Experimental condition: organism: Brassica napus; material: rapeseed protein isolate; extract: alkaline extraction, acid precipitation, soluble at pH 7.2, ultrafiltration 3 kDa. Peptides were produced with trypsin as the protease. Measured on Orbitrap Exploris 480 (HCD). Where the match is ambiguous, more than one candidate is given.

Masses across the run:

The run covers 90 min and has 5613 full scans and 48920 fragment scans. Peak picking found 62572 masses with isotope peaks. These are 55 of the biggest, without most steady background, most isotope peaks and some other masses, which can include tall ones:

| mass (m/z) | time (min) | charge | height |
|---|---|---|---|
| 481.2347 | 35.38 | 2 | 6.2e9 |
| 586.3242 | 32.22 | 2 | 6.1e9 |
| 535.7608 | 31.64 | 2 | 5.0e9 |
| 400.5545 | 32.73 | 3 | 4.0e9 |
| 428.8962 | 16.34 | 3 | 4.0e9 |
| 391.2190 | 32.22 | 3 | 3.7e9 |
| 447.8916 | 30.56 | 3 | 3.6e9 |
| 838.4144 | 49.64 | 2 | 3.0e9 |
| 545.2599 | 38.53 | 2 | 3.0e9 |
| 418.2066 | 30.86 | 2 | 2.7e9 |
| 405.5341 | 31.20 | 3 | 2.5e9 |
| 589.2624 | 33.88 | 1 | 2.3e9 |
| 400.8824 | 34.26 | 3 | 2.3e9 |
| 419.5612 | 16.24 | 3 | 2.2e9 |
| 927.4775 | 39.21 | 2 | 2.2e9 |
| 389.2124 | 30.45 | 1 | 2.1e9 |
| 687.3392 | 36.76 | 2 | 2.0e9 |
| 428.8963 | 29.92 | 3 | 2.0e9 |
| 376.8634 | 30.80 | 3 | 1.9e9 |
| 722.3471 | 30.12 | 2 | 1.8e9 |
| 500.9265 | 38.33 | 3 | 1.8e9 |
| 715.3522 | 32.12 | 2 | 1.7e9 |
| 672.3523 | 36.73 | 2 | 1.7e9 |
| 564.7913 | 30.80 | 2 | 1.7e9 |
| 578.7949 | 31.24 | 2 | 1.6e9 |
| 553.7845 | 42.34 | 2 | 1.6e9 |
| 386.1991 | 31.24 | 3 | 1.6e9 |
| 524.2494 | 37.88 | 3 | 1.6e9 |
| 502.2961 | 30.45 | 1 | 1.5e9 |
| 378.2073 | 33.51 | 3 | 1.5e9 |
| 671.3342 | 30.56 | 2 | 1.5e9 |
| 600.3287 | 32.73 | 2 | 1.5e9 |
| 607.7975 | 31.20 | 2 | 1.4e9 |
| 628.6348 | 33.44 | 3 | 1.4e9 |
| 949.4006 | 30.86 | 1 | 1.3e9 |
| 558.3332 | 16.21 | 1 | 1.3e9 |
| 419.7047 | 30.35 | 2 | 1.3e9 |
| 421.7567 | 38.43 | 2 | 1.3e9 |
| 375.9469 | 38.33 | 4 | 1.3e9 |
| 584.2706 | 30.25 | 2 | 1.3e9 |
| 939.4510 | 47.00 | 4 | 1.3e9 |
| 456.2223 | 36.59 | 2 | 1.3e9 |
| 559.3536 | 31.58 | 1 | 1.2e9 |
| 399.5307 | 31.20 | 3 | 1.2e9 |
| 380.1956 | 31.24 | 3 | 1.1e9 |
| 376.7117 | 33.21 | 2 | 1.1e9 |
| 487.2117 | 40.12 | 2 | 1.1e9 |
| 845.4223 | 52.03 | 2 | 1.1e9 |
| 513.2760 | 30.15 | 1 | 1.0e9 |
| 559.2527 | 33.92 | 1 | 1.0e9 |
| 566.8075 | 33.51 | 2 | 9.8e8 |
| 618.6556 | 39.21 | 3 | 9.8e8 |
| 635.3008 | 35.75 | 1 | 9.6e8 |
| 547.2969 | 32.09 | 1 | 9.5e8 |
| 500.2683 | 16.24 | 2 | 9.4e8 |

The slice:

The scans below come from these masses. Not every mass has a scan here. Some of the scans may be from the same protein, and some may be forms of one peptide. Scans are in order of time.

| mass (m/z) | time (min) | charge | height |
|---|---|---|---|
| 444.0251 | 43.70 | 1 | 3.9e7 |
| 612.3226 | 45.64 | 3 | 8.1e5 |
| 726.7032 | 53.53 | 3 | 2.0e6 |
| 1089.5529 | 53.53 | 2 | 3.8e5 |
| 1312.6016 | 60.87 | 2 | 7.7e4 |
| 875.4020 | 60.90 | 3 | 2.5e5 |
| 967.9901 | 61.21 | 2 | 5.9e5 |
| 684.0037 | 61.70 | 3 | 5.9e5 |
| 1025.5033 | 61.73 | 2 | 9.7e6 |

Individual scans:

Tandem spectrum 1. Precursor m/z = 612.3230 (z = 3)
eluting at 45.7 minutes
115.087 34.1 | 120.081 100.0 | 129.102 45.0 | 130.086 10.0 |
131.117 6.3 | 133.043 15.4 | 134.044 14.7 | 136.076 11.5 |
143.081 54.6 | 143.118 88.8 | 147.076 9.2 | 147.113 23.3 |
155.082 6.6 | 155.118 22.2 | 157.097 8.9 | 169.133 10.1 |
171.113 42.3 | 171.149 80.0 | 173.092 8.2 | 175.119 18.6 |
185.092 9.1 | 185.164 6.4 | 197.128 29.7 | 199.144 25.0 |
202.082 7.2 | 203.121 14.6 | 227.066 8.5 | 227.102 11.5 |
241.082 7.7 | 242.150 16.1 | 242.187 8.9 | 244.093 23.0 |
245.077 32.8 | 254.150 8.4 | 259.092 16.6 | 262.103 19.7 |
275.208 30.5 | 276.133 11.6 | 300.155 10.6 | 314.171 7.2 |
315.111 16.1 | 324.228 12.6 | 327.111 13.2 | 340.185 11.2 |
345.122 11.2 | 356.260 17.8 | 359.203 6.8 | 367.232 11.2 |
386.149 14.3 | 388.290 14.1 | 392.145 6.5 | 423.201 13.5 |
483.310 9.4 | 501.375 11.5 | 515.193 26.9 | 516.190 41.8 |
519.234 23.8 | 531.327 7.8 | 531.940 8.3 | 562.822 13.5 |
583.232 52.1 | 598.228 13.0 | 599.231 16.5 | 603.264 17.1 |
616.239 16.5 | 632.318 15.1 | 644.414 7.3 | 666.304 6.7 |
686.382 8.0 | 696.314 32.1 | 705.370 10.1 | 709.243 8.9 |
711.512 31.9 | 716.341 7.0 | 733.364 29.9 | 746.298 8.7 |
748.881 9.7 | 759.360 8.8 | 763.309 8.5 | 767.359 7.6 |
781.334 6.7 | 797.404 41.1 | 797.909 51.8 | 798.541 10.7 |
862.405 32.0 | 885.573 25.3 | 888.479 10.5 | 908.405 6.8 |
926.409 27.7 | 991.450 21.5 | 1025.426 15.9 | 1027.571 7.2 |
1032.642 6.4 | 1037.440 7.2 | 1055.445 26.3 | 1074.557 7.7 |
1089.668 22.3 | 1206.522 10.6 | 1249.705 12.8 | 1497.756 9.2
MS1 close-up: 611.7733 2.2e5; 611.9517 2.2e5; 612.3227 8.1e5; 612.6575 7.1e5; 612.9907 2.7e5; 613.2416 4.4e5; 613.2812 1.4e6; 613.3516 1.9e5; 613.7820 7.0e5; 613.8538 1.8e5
Candidates, best first: {"AAVPSC(+57.02)C(+57.02)GFSSPLLIKK": "99%"}
From: hypothetical protein (BnaC03g61870D, A0A078HF78)
Assignments: 115.087 (a2); 120.081 (F immonium); 129.102 (y1-H2O); 130.086 (y1-NH3); 133.043 (C(cam) immonium); 143.081 (b2); 147.113 (y1); 242.150 (b3); 275.208 (y2); 324.228 (internal-PLL); 327.111 (internal-PSC(+57.02)-H2O); 345.122 (internal-PSC(+57.02)); 356.260 (y6++); 388.290 (y3); 501.375 (y4); 531.940 (y14+++); 705.370 (y12++); 709.243 (internal-PSC(+57.02)C(+57.02)GF); 711.512 (y6); 746.298 (b7); 748.881 (y13++); 797.404 (y14++); 797.909 (y14++ M+1); 798.541 (y7); 885.573 (y8); 1032.642 (y9); 1089.668 (y10); 1249.705 (y11)

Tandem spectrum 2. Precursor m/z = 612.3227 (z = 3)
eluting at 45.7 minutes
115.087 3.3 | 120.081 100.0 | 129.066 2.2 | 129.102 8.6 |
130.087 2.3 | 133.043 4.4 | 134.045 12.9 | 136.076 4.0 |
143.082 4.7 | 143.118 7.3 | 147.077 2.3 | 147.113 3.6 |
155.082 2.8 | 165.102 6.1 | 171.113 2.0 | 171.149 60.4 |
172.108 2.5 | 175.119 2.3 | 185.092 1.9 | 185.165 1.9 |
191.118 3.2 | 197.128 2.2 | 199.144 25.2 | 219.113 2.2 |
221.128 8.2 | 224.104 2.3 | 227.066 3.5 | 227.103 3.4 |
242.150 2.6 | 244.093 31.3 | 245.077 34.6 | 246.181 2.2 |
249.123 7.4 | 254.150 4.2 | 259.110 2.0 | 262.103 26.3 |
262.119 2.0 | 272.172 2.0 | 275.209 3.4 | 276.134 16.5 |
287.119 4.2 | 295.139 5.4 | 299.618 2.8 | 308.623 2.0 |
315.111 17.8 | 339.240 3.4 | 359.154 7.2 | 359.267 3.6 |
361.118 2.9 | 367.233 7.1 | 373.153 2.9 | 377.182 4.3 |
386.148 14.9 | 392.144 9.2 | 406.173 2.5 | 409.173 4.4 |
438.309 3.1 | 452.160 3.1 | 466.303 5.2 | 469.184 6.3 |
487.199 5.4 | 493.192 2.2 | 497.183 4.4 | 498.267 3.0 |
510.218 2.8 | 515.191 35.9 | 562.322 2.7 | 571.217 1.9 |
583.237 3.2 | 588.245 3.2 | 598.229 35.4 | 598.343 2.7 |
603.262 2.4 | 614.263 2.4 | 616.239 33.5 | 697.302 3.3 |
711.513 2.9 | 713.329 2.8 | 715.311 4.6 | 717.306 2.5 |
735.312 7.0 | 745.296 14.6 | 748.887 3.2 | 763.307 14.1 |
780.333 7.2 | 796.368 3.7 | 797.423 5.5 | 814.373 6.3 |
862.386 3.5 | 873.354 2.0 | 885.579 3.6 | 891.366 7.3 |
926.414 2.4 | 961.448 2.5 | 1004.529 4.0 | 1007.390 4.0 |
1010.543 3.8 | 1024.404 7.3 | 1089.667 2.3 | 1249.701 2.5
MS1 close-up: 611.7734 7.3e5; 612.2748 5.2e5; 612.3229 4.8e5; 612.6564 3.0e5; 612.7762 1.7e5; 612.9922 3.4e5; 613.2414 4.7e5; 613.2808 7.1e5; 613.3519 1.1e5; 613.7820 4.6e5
Same precursor as scan 1 and at about the same time. Shared peaks include that scan's b3, y1, y2, y6, y8, y10, y11 and y13++.
Candidates, best first: {"AAVPSC(+57.02)C(+57.02)GFSSPLLIKK": "90%"}
From: hypothetical protein (BnaC03g61870D, A0A078HF78)
Assignments: 115.087 (a2); 120.081 (F immonium); 129.102 (y1-H2O); 130.087 (y1-NH3); 133.043 (C(cam) immonium); 143.082 (b2); 147.113 (y1); 242.150 (b3); 275.209 (y2); 711.513 (y6); 748.887 (y13++); 885.579 (y8); 1089.667 (y10); 1249.701 (y11)

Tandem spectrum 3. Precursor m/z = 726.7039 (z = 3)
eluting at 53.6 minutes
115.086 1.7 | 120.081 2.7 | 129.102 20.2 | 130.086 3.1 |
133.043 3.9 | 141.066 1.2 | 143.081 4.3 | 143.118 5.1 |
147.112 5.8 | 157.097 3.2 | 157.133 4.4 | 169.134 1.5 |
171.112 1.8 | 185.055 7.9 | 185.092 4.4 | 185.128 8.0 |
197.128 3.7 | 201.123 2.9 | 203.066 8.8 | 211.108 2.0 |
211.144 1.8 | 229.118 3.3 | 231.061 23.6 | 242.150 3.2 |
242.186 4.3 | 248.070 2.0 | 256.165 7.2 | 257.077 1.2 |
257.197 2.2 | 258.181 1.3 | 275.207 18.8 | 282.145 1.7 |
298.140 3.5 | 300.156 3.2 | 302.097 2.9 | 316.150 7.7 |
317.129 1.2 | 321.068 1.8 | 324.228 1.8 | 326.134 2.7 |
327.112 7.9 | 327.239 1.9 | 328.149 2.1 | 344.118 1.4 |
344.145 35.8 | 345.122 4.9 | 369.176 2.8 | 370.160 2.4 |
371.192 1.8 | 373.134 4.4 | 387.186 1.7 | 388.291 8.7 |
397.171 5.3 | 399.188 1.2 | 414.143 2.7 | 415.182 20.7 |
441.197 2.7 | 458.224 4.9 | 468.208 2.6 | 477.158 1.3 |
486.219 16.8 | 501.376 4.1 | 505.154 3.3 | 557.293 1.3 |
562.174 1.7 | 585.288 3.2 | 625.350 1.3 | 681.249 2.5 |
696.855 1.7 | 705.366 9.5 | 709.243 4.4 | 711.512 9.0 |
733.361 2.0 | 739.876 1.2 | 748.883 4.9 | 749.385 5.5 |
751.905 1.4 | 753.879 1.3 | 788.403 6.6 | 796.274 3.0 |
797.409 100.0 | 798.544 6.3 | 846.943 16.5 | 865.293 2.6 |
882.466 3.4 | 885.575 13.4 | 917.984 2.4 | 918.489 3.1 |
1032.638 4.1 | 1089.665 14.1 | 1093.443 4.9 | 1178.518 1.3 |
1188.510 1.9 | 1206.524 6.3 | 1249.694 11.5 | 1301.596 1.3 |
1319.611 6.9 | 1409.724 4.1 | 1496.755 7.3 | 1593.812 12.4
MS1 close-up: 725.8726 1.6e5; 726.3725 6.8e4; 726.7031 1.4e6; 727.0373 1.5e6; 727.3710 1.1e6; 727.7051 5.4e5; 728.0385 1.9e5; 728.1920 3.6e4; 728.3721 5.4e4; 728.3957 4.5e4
Against scan 1, this peptide measures about 343.14 Da heavier. Shared peaks include that scan's y7, y8, y9, y10, y11, y12++, y13++ and y14++. Moved by the same mass: scan 1's b2 to 486.219 (b5 here), b3 to 585.288 (b6 here).
Candidates, best first: {"DDLAAVPSC(+57.02)C(+57.02)GFSSPLLIKK": "99%"}
From: hypothetical protein (BnaC03g61870D, A0A078HF78)
Assignments: 115.086 (internal-AA-CO); 120.081 (F immonium); 129.102 (y1-H2O); 130.086 (y1-NH3); 133.043 (C(cam) immonium); 143.081 (internal-AA); 143.118 (internal-AV-CO); 147.112 (y1); 157.097 (internal-PS-CO); 157.133 (internal-LA-CO); 169.134 (internal-VP-CO); 171.112 (internal-AV); 185.092 (internal-PS); 185.128 (internal-LA); 197.128 (internal-VP); 201.123 (internal-DL-CO); 203.066 (a2); 211.144 (internal-PL); 229.118 (internal-DL); 231.061 (b2); 242.150 (internal-AAV); 242.186 (internal-IK); 248.070 (internal-SC(+57.02)); 256.165 (internal-LAA); 257.197 (y2-H2O); 258.181 (y2-NH3); 275.207 (y2); 300.156 (internal-DLA); 316.150 (a3); 321.068 (internal-C(+57.02)C(+57.02)); 324.228 (internal-PLL); 326.134 (b3-H2O); 327.112 (internal-PSC(+57.02)-H2O); 344.145 (b3); 345.122 (internal-PSC(+57.02)); 371.192 (internal-DLAA); 387.186 (a4); 388.291 (y3); 397.171 (b4-H2O); 415.182 (b4); 458.224 (a5); 468.208 (b5-H2O); 486.219 (b5); 501.376 (y4); 505.154 (internal-PSC(+57.02)C(+57.02)); 557.293 (a6); 562.174 (internal-PSC(+57.02)C(+57.02)G); 585.288 (b6); 625.350 (y11++); 696.855 (y12-NH3++); 705.366 (y12++); 709.243 (internal-PSC(+57.02)C(+57.02)GF); 711.512 (y6); 739.876 (y13-H2O++); 748.883 (y13++); 749.385 (y13++ M+1); 788.403 (y14-H2O++); 797.409 (y14++); 798.544 (y7); 846.943 (y15++); 882.466 (y16++); 885.575 (y8); 917.984 (y17++); 918.489 (y17++ M+1); 1032.638 (y9); 1089.665 (y10); 1249.694 (y11); 1409.724 (y12); 1496.755 (y13); 1593.812 (y14)

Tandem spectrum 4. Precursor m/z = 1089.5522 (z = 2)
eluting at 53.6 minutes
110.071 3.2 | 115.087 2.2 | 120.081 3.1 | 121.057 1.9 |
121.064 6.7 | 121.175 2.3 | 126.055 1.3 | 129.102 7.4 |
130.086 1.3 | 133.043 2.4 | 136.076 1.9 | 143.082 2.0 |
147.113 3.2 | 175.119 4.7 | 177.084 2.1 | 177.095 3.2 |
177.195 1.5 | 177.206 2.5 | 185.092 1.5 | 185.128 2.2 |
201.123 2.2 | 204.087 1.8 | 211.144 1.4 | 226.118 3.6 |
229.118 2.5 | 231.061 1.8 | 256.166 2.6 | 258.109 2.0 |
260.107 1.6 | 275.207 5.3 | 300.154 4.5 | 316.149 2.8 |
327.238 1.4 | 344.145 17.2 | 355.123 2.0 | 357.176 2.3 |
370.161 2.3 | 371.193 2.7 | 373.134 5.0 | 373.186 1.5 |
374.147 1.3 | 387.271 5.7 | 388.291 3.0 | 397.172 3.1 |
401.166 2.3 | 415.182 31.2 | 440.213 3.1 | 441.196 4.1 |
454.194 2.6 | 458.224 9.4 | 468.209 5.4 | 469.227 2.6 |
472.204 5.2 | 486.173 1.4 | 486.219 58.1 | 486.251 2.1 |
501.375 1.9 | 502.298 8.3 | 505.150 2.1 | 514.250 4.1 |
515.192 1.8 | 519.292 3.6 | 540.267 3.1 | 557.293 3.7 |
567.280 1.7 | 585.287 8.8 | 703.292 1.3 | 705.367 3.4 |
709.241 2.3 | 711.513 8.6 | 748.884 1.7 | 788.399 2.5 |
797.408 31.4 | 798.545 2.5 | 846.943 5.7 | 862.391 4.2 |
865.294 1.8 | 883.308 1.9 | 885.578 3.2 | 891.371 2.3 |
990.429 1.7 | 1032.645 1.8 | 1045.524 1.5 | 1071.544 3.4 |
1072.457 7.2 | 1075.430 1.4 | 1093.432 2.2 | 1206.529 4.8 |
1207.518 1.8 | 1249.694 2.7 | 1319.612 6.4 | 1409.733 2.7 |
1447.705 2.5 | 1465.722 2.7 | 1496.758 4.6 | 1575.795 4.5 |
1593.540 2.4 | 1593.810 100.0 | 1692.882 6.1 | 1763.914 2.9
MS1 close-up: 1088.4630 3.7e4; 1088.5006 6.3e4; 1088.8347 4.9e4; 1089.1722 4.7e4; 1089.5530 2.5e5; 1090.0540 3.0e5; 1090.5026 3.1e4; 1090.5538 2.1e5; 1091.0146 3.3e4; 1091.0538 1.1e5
Same neutral mass as scan 3, in a different charge state and at about the same time. Recurring here: scan 3's y11, y12, y12++, y13, y13++, y14, y14++ and y15++.
Candidates, best first: {"DDLAAVPSC(+57.02)C(+57.02)GFSSPLLIKK": "99%"}
From: hypothetical protein (BnaC03g61870D, A0A078HF78)
Assignments: 115.087 (internal-AA-CO); 120.081 (F immonium); 129.102 (y1-H2O); 130.086 (y1-NH3); 133.043 (C(cam) immonium); 143.082 (internal-AA); 147.113 (y1); 185.092 (internal-PS); 185.128 (internal-LA); 201.123 (internal-DL-CO); 211.144 (internal-PL); 229.118 (internal-DL); 231.061 (b2); 256.166 (internal-LAA); 275.207 (y2); 300.154 (internal-DLA); 316.149 (a3); 344.145 (b3); 371.193 (internal-DLAA); 388.291 (y3); 397.172 (b4-H2O); 415.182 (b4); 458.224 (a5); 468.209 (b5-H2O); 486.219 (b5); 501.375 (y4); 505.150 (internal-PSC(+57.02)C(+57.02)); 557.293 (a6); 567.280 (b6-H2O); 585.287 (b6); 705.367 (y12++); 709.241 (internal-PSC(+57.02)C(+57.02)GF); 711.513 (y6); 748.884 (y13++); 788.399 (y14-H2O++); 797.408 (y14++); 798.545 (y7); 846.943 (y15++); 885.578 (y8); 1032.645 (y9); 1249.694 (y11); 1409.733 (y12); 1496.758 (y13); 1575.795 (y14-H2O); 1593.810 (y14); 1692.882 (y15); 1763.914 (y16)

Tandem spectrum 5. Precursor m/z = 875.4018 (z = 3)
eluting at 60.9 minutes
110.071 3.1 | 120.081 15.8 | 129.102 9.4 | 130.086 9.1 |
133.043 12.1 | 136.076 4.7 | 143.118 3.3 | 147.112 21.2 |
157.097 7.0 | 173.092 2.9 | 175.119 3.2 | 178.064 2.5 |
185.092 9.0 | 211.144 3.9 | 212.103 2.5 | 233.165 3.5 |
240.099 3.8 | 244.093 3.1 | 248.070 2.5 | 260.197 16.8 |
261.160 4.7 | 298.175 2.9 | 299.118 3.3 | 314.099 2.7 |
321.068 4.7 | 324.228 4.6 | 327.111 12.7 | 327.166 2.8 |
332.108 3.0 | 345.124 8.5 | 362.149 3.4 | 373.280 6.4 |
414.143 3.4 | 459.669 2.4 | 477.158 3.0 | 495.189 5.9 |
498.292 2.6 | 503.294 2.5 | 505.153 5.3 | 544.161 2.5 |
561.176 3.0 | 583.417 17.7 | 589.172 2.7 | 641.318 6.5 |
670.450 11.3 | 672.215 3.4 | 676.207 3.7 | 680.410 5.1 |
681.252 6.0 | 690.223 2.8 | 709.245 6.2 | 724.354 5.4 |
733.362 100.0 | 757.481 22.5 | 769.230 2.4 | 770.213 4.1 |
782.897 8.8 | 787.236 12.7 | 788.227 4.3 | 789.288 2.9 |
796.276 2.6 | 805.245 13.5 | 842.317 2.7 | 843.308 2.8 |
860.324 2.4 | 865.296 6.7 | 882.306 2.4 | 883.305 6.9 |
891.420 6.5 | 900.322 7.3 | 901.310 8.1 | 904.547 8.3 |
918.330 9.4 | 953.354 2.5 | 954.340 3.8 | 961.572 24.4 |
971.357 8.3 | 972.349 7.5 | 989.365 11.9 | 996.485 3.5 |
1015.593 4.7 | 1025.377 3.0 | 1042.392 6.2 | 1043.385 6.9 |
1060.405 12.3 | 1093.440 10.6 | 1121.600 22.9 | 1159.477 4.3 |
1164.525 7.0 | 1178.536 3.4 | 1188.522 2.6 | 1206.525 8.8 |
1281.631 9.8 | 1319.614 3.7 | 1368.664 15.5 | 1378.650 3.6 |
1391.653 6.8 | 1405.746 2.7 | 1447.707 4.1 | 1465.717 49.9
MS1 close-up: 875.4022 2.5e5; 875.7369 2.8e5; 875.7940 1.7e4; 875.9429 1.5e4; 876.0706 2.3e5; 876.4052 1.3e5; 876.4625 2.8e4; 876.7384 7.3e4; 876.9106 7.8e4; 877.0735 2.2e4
Candidates, best first: {"ESDENDDLAAVPSC(+57.02)C(+57.02)GFSSPLLIK": "99%"}
From: hypothetical protein (BnaC03g61870D, A0A078HF78)
Assignments: 120.081 (F immonium); 129.102 (y1-H2O); 130.086 (y1-NH3); 133.043 (C(cam) immonium); 147.112 (y1); 157.097 (internal-PS-CO); 185.092 (internal-PS); 211.144 (internal-PL); 244.093 (internal-EN); 248.070 (internal-SC(+57.02)); 260.197 (y2); 298.175 (internal-SPL); 314.099 (b3-H2O); 321.068 (internal-C(+57.02)C(+57.02)); 324.228 (internal-PLL); 327.111 (internal-PSC(+57.02)-H2O); 332.108 (b3); 345.124 (internal-PSC(+57.02)); 373.280 (y3); 505.153 (internal-PSC(+57.02)C(+57.02)); 583.417 (y5); 641.318 (y11++); 670.450 (y6); 672.215 (b6-H2O); 690.223 (b6); 709.245 (internal-PSC(+57.02)C(+57.02)GF); 724.354 (y13-H2O++); 733.362 (y13++); 757.481 (y7); 782.897 (y14++); 787.236 (b7-H2O); 788.227 (b7-NH3); 805.245 (b7); 900.322 (b8-H2O); 901.310 (b8-NH3); 904.547 (y8); 918.330 (b8); 961.572 (y9); 971.357 (b9-H2O); 972.349 (b9-NH3); 989.365 (b9); 1042.392 (b10-H2O); 1043.385 (b10-NH3); 1060.405 (b10); 1121.600 (y10); 1159.477 (b11); 1281.631 (y11); 1368.664 (y12); 1447.707 (y13-H2O); 1465.717 (y13)

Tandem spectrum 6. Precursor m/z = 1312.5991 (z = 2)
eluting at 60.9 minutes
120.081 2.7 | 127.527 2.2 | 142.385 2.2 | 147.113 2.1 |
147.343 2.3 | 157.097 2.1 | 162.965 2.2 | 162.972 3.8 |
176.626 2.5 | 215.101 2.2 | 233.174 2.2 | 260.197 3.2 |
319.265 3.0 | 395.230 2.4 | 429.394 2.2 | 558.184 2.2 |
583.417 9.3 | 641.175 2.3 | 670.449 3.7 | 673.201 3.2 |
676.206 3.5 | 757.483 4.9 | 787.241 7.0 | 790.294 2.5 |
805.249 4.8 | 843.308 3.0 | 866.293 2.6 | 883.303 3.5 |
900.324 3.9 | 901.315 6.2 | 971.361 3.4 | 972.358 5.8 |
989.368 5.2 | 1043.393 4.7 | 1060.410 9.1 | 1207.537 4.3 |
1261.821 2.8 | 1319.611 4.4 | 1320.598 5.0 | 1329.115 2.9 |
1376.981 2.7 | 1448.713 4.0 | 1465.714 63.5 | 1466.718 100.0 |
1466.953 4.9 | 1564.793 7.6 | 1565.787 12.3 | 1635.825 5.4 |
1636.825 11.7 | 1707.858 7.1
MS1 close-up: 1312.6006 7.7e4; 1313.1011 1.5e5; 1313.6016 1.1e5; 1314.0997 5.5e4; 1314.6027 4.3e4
Same neutral mass as scan 5, in a different charge state and at about the same time. Shared peaks include scan 5's b9, b10, y1, y2, y5, y6, y7 and y13.
Candidates, best first: {"ESDENDDLAAVPSC(+57.02)C(+57.02)GFSSPLLIK": "90%"}
From: hypothetical protein (BnaC03g61870D, A0A078HF78)
Assignments: 120.081 (F immonium); 147.113 (y1); 260.197 (y2); 583.417 (y5); 670.449 (y6); 673.201 (b6-NH3); 757.483 (y7); 787.241 (b7-H2O); 805.249 (b7); 900.324 (b8-H2O); 901.315 (b8-NH3); 971.361 (b9-H2O); 989.368 (b9); 1060.410 (b10); 1465.714 (y13); 1466.718 (y13 M+1); 1564.793 (y14); 1565.787 (y14 M+1); 1635.825 (y15)

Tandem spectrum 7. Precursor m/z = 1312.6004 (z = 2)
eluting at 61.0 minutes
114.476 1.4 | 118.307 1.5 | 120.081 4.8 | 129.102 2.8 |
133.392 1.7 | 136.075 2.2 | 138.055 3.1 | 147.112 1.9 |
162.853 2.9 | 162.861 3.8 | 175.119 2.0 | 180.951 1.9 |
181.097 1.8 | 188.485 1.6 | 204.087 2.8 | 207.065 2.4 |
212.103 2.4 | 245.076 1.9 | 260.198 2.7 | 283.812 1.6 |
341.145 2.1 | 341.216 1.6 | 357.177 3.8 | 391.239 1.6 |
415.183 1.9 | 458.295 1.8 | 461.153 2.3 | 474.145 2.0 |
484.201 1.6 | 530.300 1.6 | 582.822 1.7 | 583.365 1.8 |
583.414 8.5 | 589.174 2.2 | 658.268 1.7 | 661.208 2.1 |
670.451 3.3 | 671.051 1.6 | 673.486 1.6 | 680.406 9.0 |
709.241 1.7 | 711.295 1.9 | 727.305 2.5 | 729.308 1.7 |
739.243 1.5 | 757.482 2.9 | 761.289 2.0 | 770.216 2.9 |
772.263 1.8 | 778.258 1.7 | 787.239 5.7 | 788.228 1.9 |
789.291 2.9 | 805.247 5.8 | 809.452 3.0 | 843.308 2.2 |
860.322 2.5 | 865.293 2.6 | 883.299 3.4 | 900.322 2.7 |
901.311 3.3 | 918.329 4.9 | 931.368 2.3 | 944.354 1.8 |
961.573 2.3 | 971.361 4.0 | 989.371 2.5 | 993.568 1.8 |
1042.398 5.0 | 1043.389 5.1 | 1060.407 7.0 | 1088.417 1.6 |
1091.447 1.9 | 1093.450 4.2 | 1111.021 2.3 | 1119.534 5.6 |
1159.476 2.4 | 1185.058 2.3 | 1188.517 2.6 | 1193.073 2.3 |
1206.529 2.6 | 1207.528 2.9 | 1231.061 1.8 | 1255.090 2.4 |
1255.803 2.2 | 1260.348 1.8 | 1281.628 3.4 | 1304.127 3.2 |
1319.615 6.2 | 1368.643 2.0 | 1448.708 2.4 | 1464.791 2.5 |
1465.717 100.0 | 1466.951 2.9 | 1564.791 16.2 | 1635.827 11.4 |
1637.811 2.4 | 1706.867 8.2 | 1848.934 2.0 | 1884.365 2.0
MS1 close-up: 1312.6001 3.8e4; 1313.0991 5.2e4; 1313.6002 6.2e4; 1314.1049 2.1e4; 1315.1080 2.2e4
The same precursor as scan 6 and at about the same time. Recurring here: that scan's y1, y2, y5, y6, y7, y13, y14 and y15.
Candidates, best first: {"ESDENDDLAAVPSC(+57.02)C(+57.02)GFSSPLLIK": "99%"}
From: hypothetical protein (BnaC03g61870D, A0A078HF78)
Assignments: 120.081 (F immonium); 129.102 (y1-H2O); 147.112 (y1); 245.076 (internal-DE); 260.198 (y2); 415.183 (internal-DDLA); 461.153 (b4); 474.145 (internal-DEND); 583.414 (y5); 670.451 (y6); 709.241 (internal-PSC(+57.02)C(+57.02)GF); 757.482 (y7); 787.239 (b7-H2O); 788.228 (b7-NH3); 805.247 (b7); 900.322 (b8-H2O); 901.311 (b8-NH3); 918.329 (b8); 961.573 (y9); 971.361 (b9-H2O); 989.371 (b9); 1042.398 (b10-H2O); 1043.389 (b10-NH3); 1060.407 (b10); 1159.476 (b11); 1281.628 (y11); 1448.708 (y13-NH3); 1465.717 (y13); 1564.791 (y14); 1635.827 (y15); 1706.867 (y16)

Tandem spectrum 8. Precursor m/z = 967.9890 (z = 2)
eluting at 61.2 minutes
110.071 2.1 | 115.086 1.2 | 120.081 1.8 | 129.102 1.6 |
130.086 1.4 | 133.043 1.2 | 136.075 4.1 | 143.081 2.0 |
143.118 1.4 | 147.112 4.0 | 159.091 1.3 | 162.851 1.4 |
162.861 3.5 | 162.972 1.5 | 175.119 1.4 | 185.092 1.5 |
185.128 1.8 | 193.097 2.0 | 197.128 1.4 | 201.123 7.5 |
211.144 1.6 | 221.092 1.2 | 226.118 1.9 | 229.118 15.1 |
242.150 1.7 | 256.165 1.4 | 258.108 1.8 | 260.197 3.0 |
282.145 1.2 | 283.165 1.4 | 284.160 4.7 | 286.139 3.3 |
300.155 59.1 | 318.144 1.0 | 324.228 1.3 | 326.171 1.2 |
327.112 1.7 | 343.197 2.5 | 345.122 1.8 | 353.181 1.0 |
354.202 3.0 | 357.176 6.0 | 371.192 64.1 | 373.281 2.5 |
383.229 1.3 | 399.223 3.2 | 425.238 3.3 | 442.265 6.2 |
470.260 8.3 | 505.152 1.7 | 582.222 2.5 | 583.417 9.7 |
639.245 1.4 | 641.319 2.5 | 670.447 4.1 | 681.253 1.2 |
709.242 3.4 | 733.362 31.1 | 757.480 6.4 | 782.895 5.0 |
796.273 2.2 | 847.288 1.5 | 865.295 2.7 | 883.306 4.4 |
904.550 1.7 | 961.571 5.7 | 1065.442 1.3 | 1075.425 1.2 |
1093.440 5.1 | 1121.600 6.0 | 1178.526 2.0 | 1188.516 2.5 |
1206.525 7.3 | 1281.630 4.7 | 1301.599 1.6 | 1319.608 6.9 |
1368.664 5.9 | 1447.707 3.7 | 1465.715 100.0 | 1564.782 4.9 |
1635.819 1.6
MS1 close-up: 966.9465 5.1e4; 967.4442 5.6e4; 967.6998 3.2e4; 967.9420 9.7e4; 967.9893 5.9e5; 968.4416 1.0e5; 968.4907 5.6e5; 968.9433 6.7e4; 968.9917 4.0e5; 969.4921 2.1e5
Relative to scan 5, the neutral mass is about 689.22 Da lighter. The peaks in common include scan 5's y9, y10, y11, y11++, y12, y13, y13++ and y14++. Shifted by that mass: that scan's b10 to 371.192 (b4 here), b11 to 470.260 (b5 here).
Candidates, best first: {"DLAAVPSC(+57.02)C(+57.02)GFSSPLLIK": "99%"}
From: hypothetical protein (BnaC03g61870D, A0A078HF78)
Assignments: 115.086 (internal-AA-CO); 120.081 (F immonium); 129.102 (y1-H2O); 130.086 (y1-NH3); 133.043 (C(cam) immonium); 143.081 (internal-AA); 147.112 (y1); 185.092 (internal-PS); 185.128 (internal-LA); 197.128 (internal-VP); 201.123 (a2); 211.144 (internal-PL); 229.118 (b2); 242.150 (internal-AAV); 256.165 (internal-LAA); 260.197 (y2); 282.145 (b3-H2O); 284.160 (internal-VPS); 300.155 (b3); 324.228 (internal-PLL); 327.112 (internal-PSC(+57.02)-H2O); 343.197 (a4); 345.122 (internal-PSC(+57.02)); 353.181 (b4-H2O); 371.192 (b4); 373.281 (y3); 442.265 (a5); 470.260 (b5); 505.152 (internal-PSC(+57.02)C(+57.02)); 583.417 (y5); 641.319 (y11++); 670.447 (y6); 709.242 (internal-PSC(+57.02)C(+57.02)GF); 733.362 (y13++); 757.480 (y7); 782.895 (y14++); 904.550 (y8); 961.571 (y9); 1121.600 (y10); 1281.630 (y11); 1368.664 (y12); 1447.707 (y13-H2O); 1465.715 (y13); 1564.782 (y14); 1635.819 (y15)

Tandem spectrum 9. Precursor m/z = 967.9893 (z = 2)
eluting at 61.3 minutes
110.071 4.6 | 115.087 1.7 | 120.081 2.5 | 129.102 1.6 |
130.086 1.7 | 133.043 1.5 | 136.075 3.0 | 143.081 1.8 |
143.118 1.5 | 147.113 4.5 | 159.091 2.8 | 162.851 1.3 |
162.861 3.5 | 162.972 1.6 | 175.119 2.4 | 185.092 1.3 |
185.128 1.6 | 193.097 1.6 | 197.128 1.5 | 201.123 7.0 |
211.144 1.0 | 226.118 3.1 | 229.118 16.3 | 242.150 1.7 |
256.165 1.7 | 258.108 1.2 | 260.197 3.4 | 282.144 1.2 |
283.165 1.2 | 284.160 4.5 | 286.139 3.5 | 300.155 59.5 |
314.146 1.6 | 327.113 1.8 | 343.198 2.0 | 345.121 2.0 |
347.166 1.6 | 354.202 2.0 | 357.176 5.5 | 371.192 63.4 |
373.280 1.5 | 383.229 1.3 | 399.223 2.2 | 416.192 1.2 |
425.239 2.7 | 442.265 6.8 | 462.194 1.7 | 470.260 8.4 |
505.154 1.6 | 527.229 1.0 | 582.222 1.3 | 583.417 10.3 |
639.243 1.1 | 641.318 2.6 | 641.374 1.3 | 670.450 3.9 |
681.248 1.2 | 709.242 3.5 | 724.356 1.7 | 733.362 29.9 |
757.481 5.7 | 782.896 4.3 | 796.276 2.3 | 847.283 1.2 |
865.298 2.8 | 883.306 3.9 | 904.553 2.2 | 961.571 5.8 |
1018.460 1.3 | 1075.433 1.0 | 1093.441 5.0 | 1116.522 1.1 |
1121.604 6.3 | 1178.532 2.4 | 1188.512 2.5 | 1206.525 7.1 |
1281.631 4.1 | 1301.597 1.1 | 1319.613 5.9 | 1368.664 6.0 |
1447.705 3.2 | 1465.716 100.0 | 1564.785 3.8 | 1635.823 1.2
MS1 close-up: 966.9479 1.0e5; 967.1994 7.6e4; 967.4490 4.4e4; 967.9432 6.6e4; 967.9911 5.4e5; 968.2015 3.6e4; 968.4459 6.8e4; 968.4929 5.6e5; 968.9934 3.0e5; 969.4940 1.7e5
Same precursor as scan 8 and at about the same time. The peaks in common include scan 8's y11, y11++, y12, y13, y13++, y14, y14++ and y15.
Candidates, best first: {"DLAAVPSC(+57.02)C(+57.02)GFSSPLLIK": "99%"}
From: hypothetical protein (BnaC03g61870D, A0A078HF78)
Assignments: 115.087 (internal-AA-CO); 120.081 (F immonium); 129.102 (y1-H2O); 130.086 (y1-NH3); 133.043 (C(cam) immonium); 143.081 (internal-AA); 147.113 (y1); 185.092 (internal-PS); 185.128 (internal-LA); 197.128 (internal-VP); 201.123 (a2); 211.144 (internal-PL); 229.118 (b2); 242.150 (internal-AAV); 256.165 (internal-LAA); 260.197 (y2); 282.144 (b3-H2O); 284.160 (internal-VPS); 300.155 (b3); 327.113 (internal-PSC(+57.02)-H2O); 343.198 (a4); 345.121 (internal-PSC(+57.02)); 371.192 (b4); 373.280 (y3); 442.265 (a5); 470.260 (b5); 505.154 (internal-PSC(+57.02)C(+57.02)); 583.417 (y5); 641.318 (y11++); 670.450 (y6); 709.242 (internal-PSC(+57.02)C(+57.02)GF); 724.356 (y13-H2O++); 733.362 (y13++); 757.481 (y7); 782.896 (y14++); 904.553 (y8); 961.571 (y9); 1121.604 (y10); 1281.631 (y11); 1368.664 (y12); 1447.705 (y13-H2O); 1465.716 (y13); 1564.785 (y14); 1635.823 (y15)

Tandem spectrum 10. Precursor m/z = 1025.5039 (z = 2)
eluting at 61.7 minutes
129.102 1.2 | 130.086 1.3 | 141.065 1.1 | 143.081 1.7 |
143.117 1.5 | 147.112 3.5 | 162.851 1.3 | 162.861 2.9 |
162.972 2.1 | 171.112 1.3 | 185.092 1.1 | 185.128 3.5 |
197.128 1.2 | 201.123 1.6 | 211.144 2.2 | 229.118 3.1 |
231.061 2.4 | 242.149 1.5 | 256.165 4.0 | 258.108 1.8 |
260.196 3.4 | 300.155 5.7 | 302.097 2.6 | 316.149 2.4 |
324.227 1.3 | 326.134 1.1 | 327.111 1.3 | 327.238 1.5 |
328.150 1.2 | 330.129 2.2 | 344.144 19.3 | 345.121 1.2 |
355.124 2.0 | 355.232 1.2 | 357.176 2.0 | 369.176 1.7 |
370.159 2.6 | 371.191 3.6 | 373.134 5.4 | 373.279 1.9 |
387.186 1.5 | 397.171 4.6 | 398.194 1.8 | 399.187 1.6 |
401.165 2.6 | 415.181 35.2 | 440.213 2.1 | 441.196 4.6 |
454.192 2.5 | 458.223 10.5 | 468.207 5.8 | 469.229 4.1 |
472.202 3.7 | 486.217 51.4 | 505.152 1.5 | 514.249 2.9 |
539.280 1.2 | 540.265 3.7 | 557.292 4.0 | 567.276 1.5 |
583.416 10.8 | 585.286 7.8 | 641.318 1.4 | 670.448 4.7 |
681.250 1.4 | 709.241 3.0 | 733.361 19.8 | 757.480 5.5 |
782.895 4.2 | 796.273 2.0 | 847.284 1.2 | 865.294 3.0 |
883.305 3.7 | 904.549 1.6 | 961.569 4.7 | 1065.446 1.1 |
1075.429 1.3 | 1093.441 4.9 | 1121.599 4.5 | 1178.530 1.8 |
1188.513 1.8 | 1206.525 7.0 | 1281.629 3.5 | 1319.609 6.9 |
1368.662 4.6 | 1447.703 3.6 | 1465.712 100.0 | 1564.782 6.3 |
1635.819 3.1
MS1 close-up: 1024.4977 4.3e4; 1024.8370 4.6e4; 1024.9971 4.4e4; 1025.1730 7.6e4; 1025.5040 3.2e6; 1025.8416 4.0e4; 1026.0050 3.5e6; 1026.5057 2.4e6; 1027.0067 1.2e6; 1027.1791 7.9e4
Relative to scan 9, the neutral mass is about 115.03 Da heavier. Recurring here: scan 9's y11, y11++, y12, y13, y13++, y14, y14++ and y15. Moved by the same mass: scan 9's b2 to 344.144 (b3 here), b3 to 415.181 (b4 here), b4 to 486.217 (b5 here), b5 to 585.286 (b6 here).
Candidates, best first: {"DDLAAVPSC(+57.02)C(+57.02)GFSSPLLIK": "99%"}
From: hypothetical protein (BnaC03g61870D, A0A078HF78)
Assignments: 129.102 (y1-H2O); 130.086 (y1-NH3); 143.081 (internal-AA); 143.117 (internal-AV-CO); 147.112 (y1); 171.112 (internal-AV); 185.092 (internal-PS); 185.128 (internal-LA); 197.128 (internal-VP); 201.123 (internal-DL-CO); 211.144 (internal-PL); 229.118 (internal-DL); 231.061 (b2); 242.149 (internal-AAV); 256.165 (internal-LAA); 260.196 (y2); 300.155 (internal-DLA); 316.149 (a3); 324.227 (internal-PLL); 326.134 (b3-H2O); 327.111 (internal-PSC(+57.02)-H2O); 344.144 (b3); 345.121 (internal-PSC(+57.02)); 355.232 (internal-LAAV); 371.191 (internal-DLAA); 373.279 (y3); 387.186 (a4); 397.171 (b4-H2O); 415.181 (b4); 458.223 (a5); 468.207 (b5-H2O); 486.217 (b5); 505.152 (internal-PSC(+57.02)C(+57.02)); 557.292 (a6); 567.276 (b6-H2O); 583.416 (y5); 585.286 (b6); 641.318 (y11++); 670.448 (y6); 709.241 (internal-PSC(+57.02)C(+57.02)GF); 733.361 (y13++); 757.480 (y7); 782.895 (y14++); 904.549 (y8); 961.569 (y9); 1121.599 (y10); 1281.629 (y11); 1368.662 (y12); 1447.703 (y13-H2O); 1465.712 (y13); 1564.782 (y14); 1635.819 (y15)

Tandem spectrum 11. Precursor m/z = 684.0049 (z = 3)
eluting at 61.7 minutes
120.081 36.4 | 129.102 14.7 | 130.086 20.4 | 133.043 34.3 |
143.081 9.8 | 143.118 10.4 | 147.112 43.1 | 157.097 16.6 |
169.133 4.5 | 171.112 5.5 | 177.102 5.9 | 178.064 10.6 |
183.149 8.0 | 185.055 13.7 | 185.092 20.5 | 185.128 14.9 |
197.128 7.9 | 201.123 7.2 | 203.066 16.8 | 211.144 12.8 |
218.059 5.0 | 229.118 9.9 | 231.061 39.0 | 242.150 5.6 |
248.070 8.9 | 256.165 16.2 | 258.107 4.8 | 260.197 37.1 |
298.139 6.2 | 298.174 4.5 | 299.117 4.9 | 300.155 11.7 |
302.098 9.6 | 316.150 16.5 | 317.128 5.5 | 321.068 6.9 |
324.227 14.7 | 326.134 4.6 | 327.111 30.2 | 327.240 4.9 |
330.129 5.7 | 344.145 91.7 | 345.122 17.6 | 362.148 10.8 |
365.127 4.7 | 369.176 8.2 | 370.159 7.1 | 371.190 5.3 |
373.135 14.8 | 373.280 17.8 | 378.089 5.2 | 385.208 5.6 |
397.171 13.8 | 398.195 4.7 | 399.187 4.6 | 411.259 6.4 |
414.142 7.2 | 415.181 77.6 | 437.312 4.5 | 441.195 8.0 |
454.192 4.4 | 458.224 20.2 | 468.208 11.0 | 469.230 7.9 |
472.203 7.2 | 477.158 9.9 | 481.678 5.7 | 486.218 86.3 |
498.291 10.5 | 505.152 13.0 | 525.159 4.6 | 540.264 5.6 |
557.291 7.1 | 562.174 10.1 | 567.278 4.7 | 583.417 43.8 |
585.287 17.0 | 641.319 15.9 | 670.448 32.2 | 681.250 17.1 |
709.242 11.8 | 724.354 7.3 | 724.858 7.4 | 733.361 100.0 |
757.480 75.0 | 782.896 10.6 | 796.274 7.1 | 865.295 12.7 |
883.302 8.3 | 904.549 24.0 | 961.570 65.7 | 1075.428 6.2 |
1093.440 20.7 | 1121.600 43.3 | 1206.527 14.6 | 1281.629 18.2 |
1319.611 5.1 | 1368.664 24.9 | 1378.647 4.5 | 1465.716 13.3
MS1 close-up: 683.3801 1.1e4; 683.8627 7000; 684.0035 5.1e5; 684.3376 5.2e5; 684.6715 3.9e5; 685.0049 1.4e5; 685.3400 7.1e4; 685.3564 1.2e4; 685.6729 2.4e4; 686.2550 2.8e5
Same neutral mass as scan 10, at another charge and at about the same time. Shared peaks include that scan's y9, y10, y11, y11++, y12, y13, y13++ and y14++.
Candidates, best first: {"DDLAAVPSC(+57.02)C(+57.02)GFSSPLLIK": "99%"}
From: hypothetical protein (BnaC03g61870D, A0A078HF78)
Assignments: 120.081 (F immonium); 129.102 (y1-H2O); 130.086 (y1-NH3); 133.043 (C(cam) immonium); 143.081 (internal-AA); 143.118 (internal-AV-CO); 147.112 (y1); 157.097 (internal-PS-CO); 169.133 (internal-VP-CO); 171.112 (internal-AV); 183.149 (internal-PL-CO); 185.092 (internal-PS); 185.128 (internal-LA); 197.128 (internal-VP); 201.123 (internal-DL-CO); 203.066 (a2); 211.144 (internal-PL); 218.059 (internal-C(+57.02)G); 229.118 (internal-DL); 231.061 (b2); 242.150 (internal-AAV); 248.070 (internal-SC(+57.02)); 256.165 (internal-LAA); 260.197 (y2); 298.174 (internal-SPL); 300.155 (internal-DLA); 316.150 (a3); 321.068 (internal-C(+57.02)C(+57.02)); 324.227 (internal-PLL); 326.134 (b3-H2O); 327.111 (internal-PSC(+57.02)-H2O); 344.145 (b3); 345.122 (internal-PSC(+57.02)); 365.127 (internal-C(+57.02)GF); 371.190 (internal-DLAA); 373.280 (y3); 378.089 (internal-C(+57.02)C(+57.02)G); 385.208 (internal-SSPL); 397.171 (b4-H2O); 411.259 (internal-SPLL); 415.181 (b4); 437.312 (internal-PLLI); 458.224 (a5); 468.208 (b5-H2O); 486.218 (b5); 505.152 (internal-PSC(+57.02)C(+57.02)); 525.159 (internal-C(+57.02)C(+57.02)GF); 557.291 (a6); 562.174 (internal-PSC(+57.02)C(+57.02)G); 567.278 (b6-H2O); 583.417 (y5); 585.287 (b6); 641.319 (y11++); 670.448 (y6); 709.242 (internal-PSC(+57.02)C(+57.02)GF); 724.354 (y13-H2O++); 724.858 (y13-H2O++ M+1); 733.361 (y13++); 757.480 (y7); 782.896 (y14++); 904.549 (y8); 961.570 (y9); 1121.600 (y10); 1281.629 (y11); 1368.664 (y12); 1465.716 (y13)

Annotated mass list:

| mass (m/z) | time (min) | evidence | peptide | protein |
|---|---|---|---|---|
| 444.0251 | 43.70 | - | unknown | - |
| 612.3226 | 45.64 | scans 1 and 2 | AAVPSC(+57.02)C(+57.02)GFSSPLLIKK | hypothetical protein (A0A078HF78) |
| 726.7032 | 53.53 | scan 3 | DDLAAVPSC(+57.02)C(+57.02)GFSSPLLIKK | hypothetical protein (A0A078HF78) |
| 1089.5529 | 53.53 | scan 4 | DDLAAVPSC(+57.02)C(+57.02)GFSSPLLIKK | hypothetical protein (A0A078HF78) |
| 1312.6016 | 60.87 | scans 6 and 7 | ESDENDDLAAVPSC(+57.02)C(+57.02)GFSSPLLIK | hypothetical protein (A0A078HF78) |
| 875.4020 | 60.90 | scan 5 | ESDENDDLAAVPSC(+57.02)C(+57.02)GFSSPLLIK | hypothetical protein (A0A078HF78) |
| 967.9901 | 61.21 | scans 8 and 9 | DLAAVPSC(+57.02)C(+57.02)GFSSPLLIK | hypothetical protein (A0A078HF78) |
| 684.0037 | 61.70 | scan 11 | DDLAAVPSC(+57.02)C(+57.02)GFSSPLLIK | hypothetical protein (A0A078HF78) |
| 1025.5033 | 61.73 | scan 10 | DDLAAVPSC(+57.02)C(+57.02)GFSSPLLIK | hypothetical protein (A0A078HF78) |

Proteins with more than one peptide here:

- Scans 1, 2, 3, 4, 5, 6, 7, 8, 9, 10 and 11: 5 peptides of hypothetical protein (BnaC03g61870D, A0A078HF78). These scans cover residues 37-61 of its 577 residues.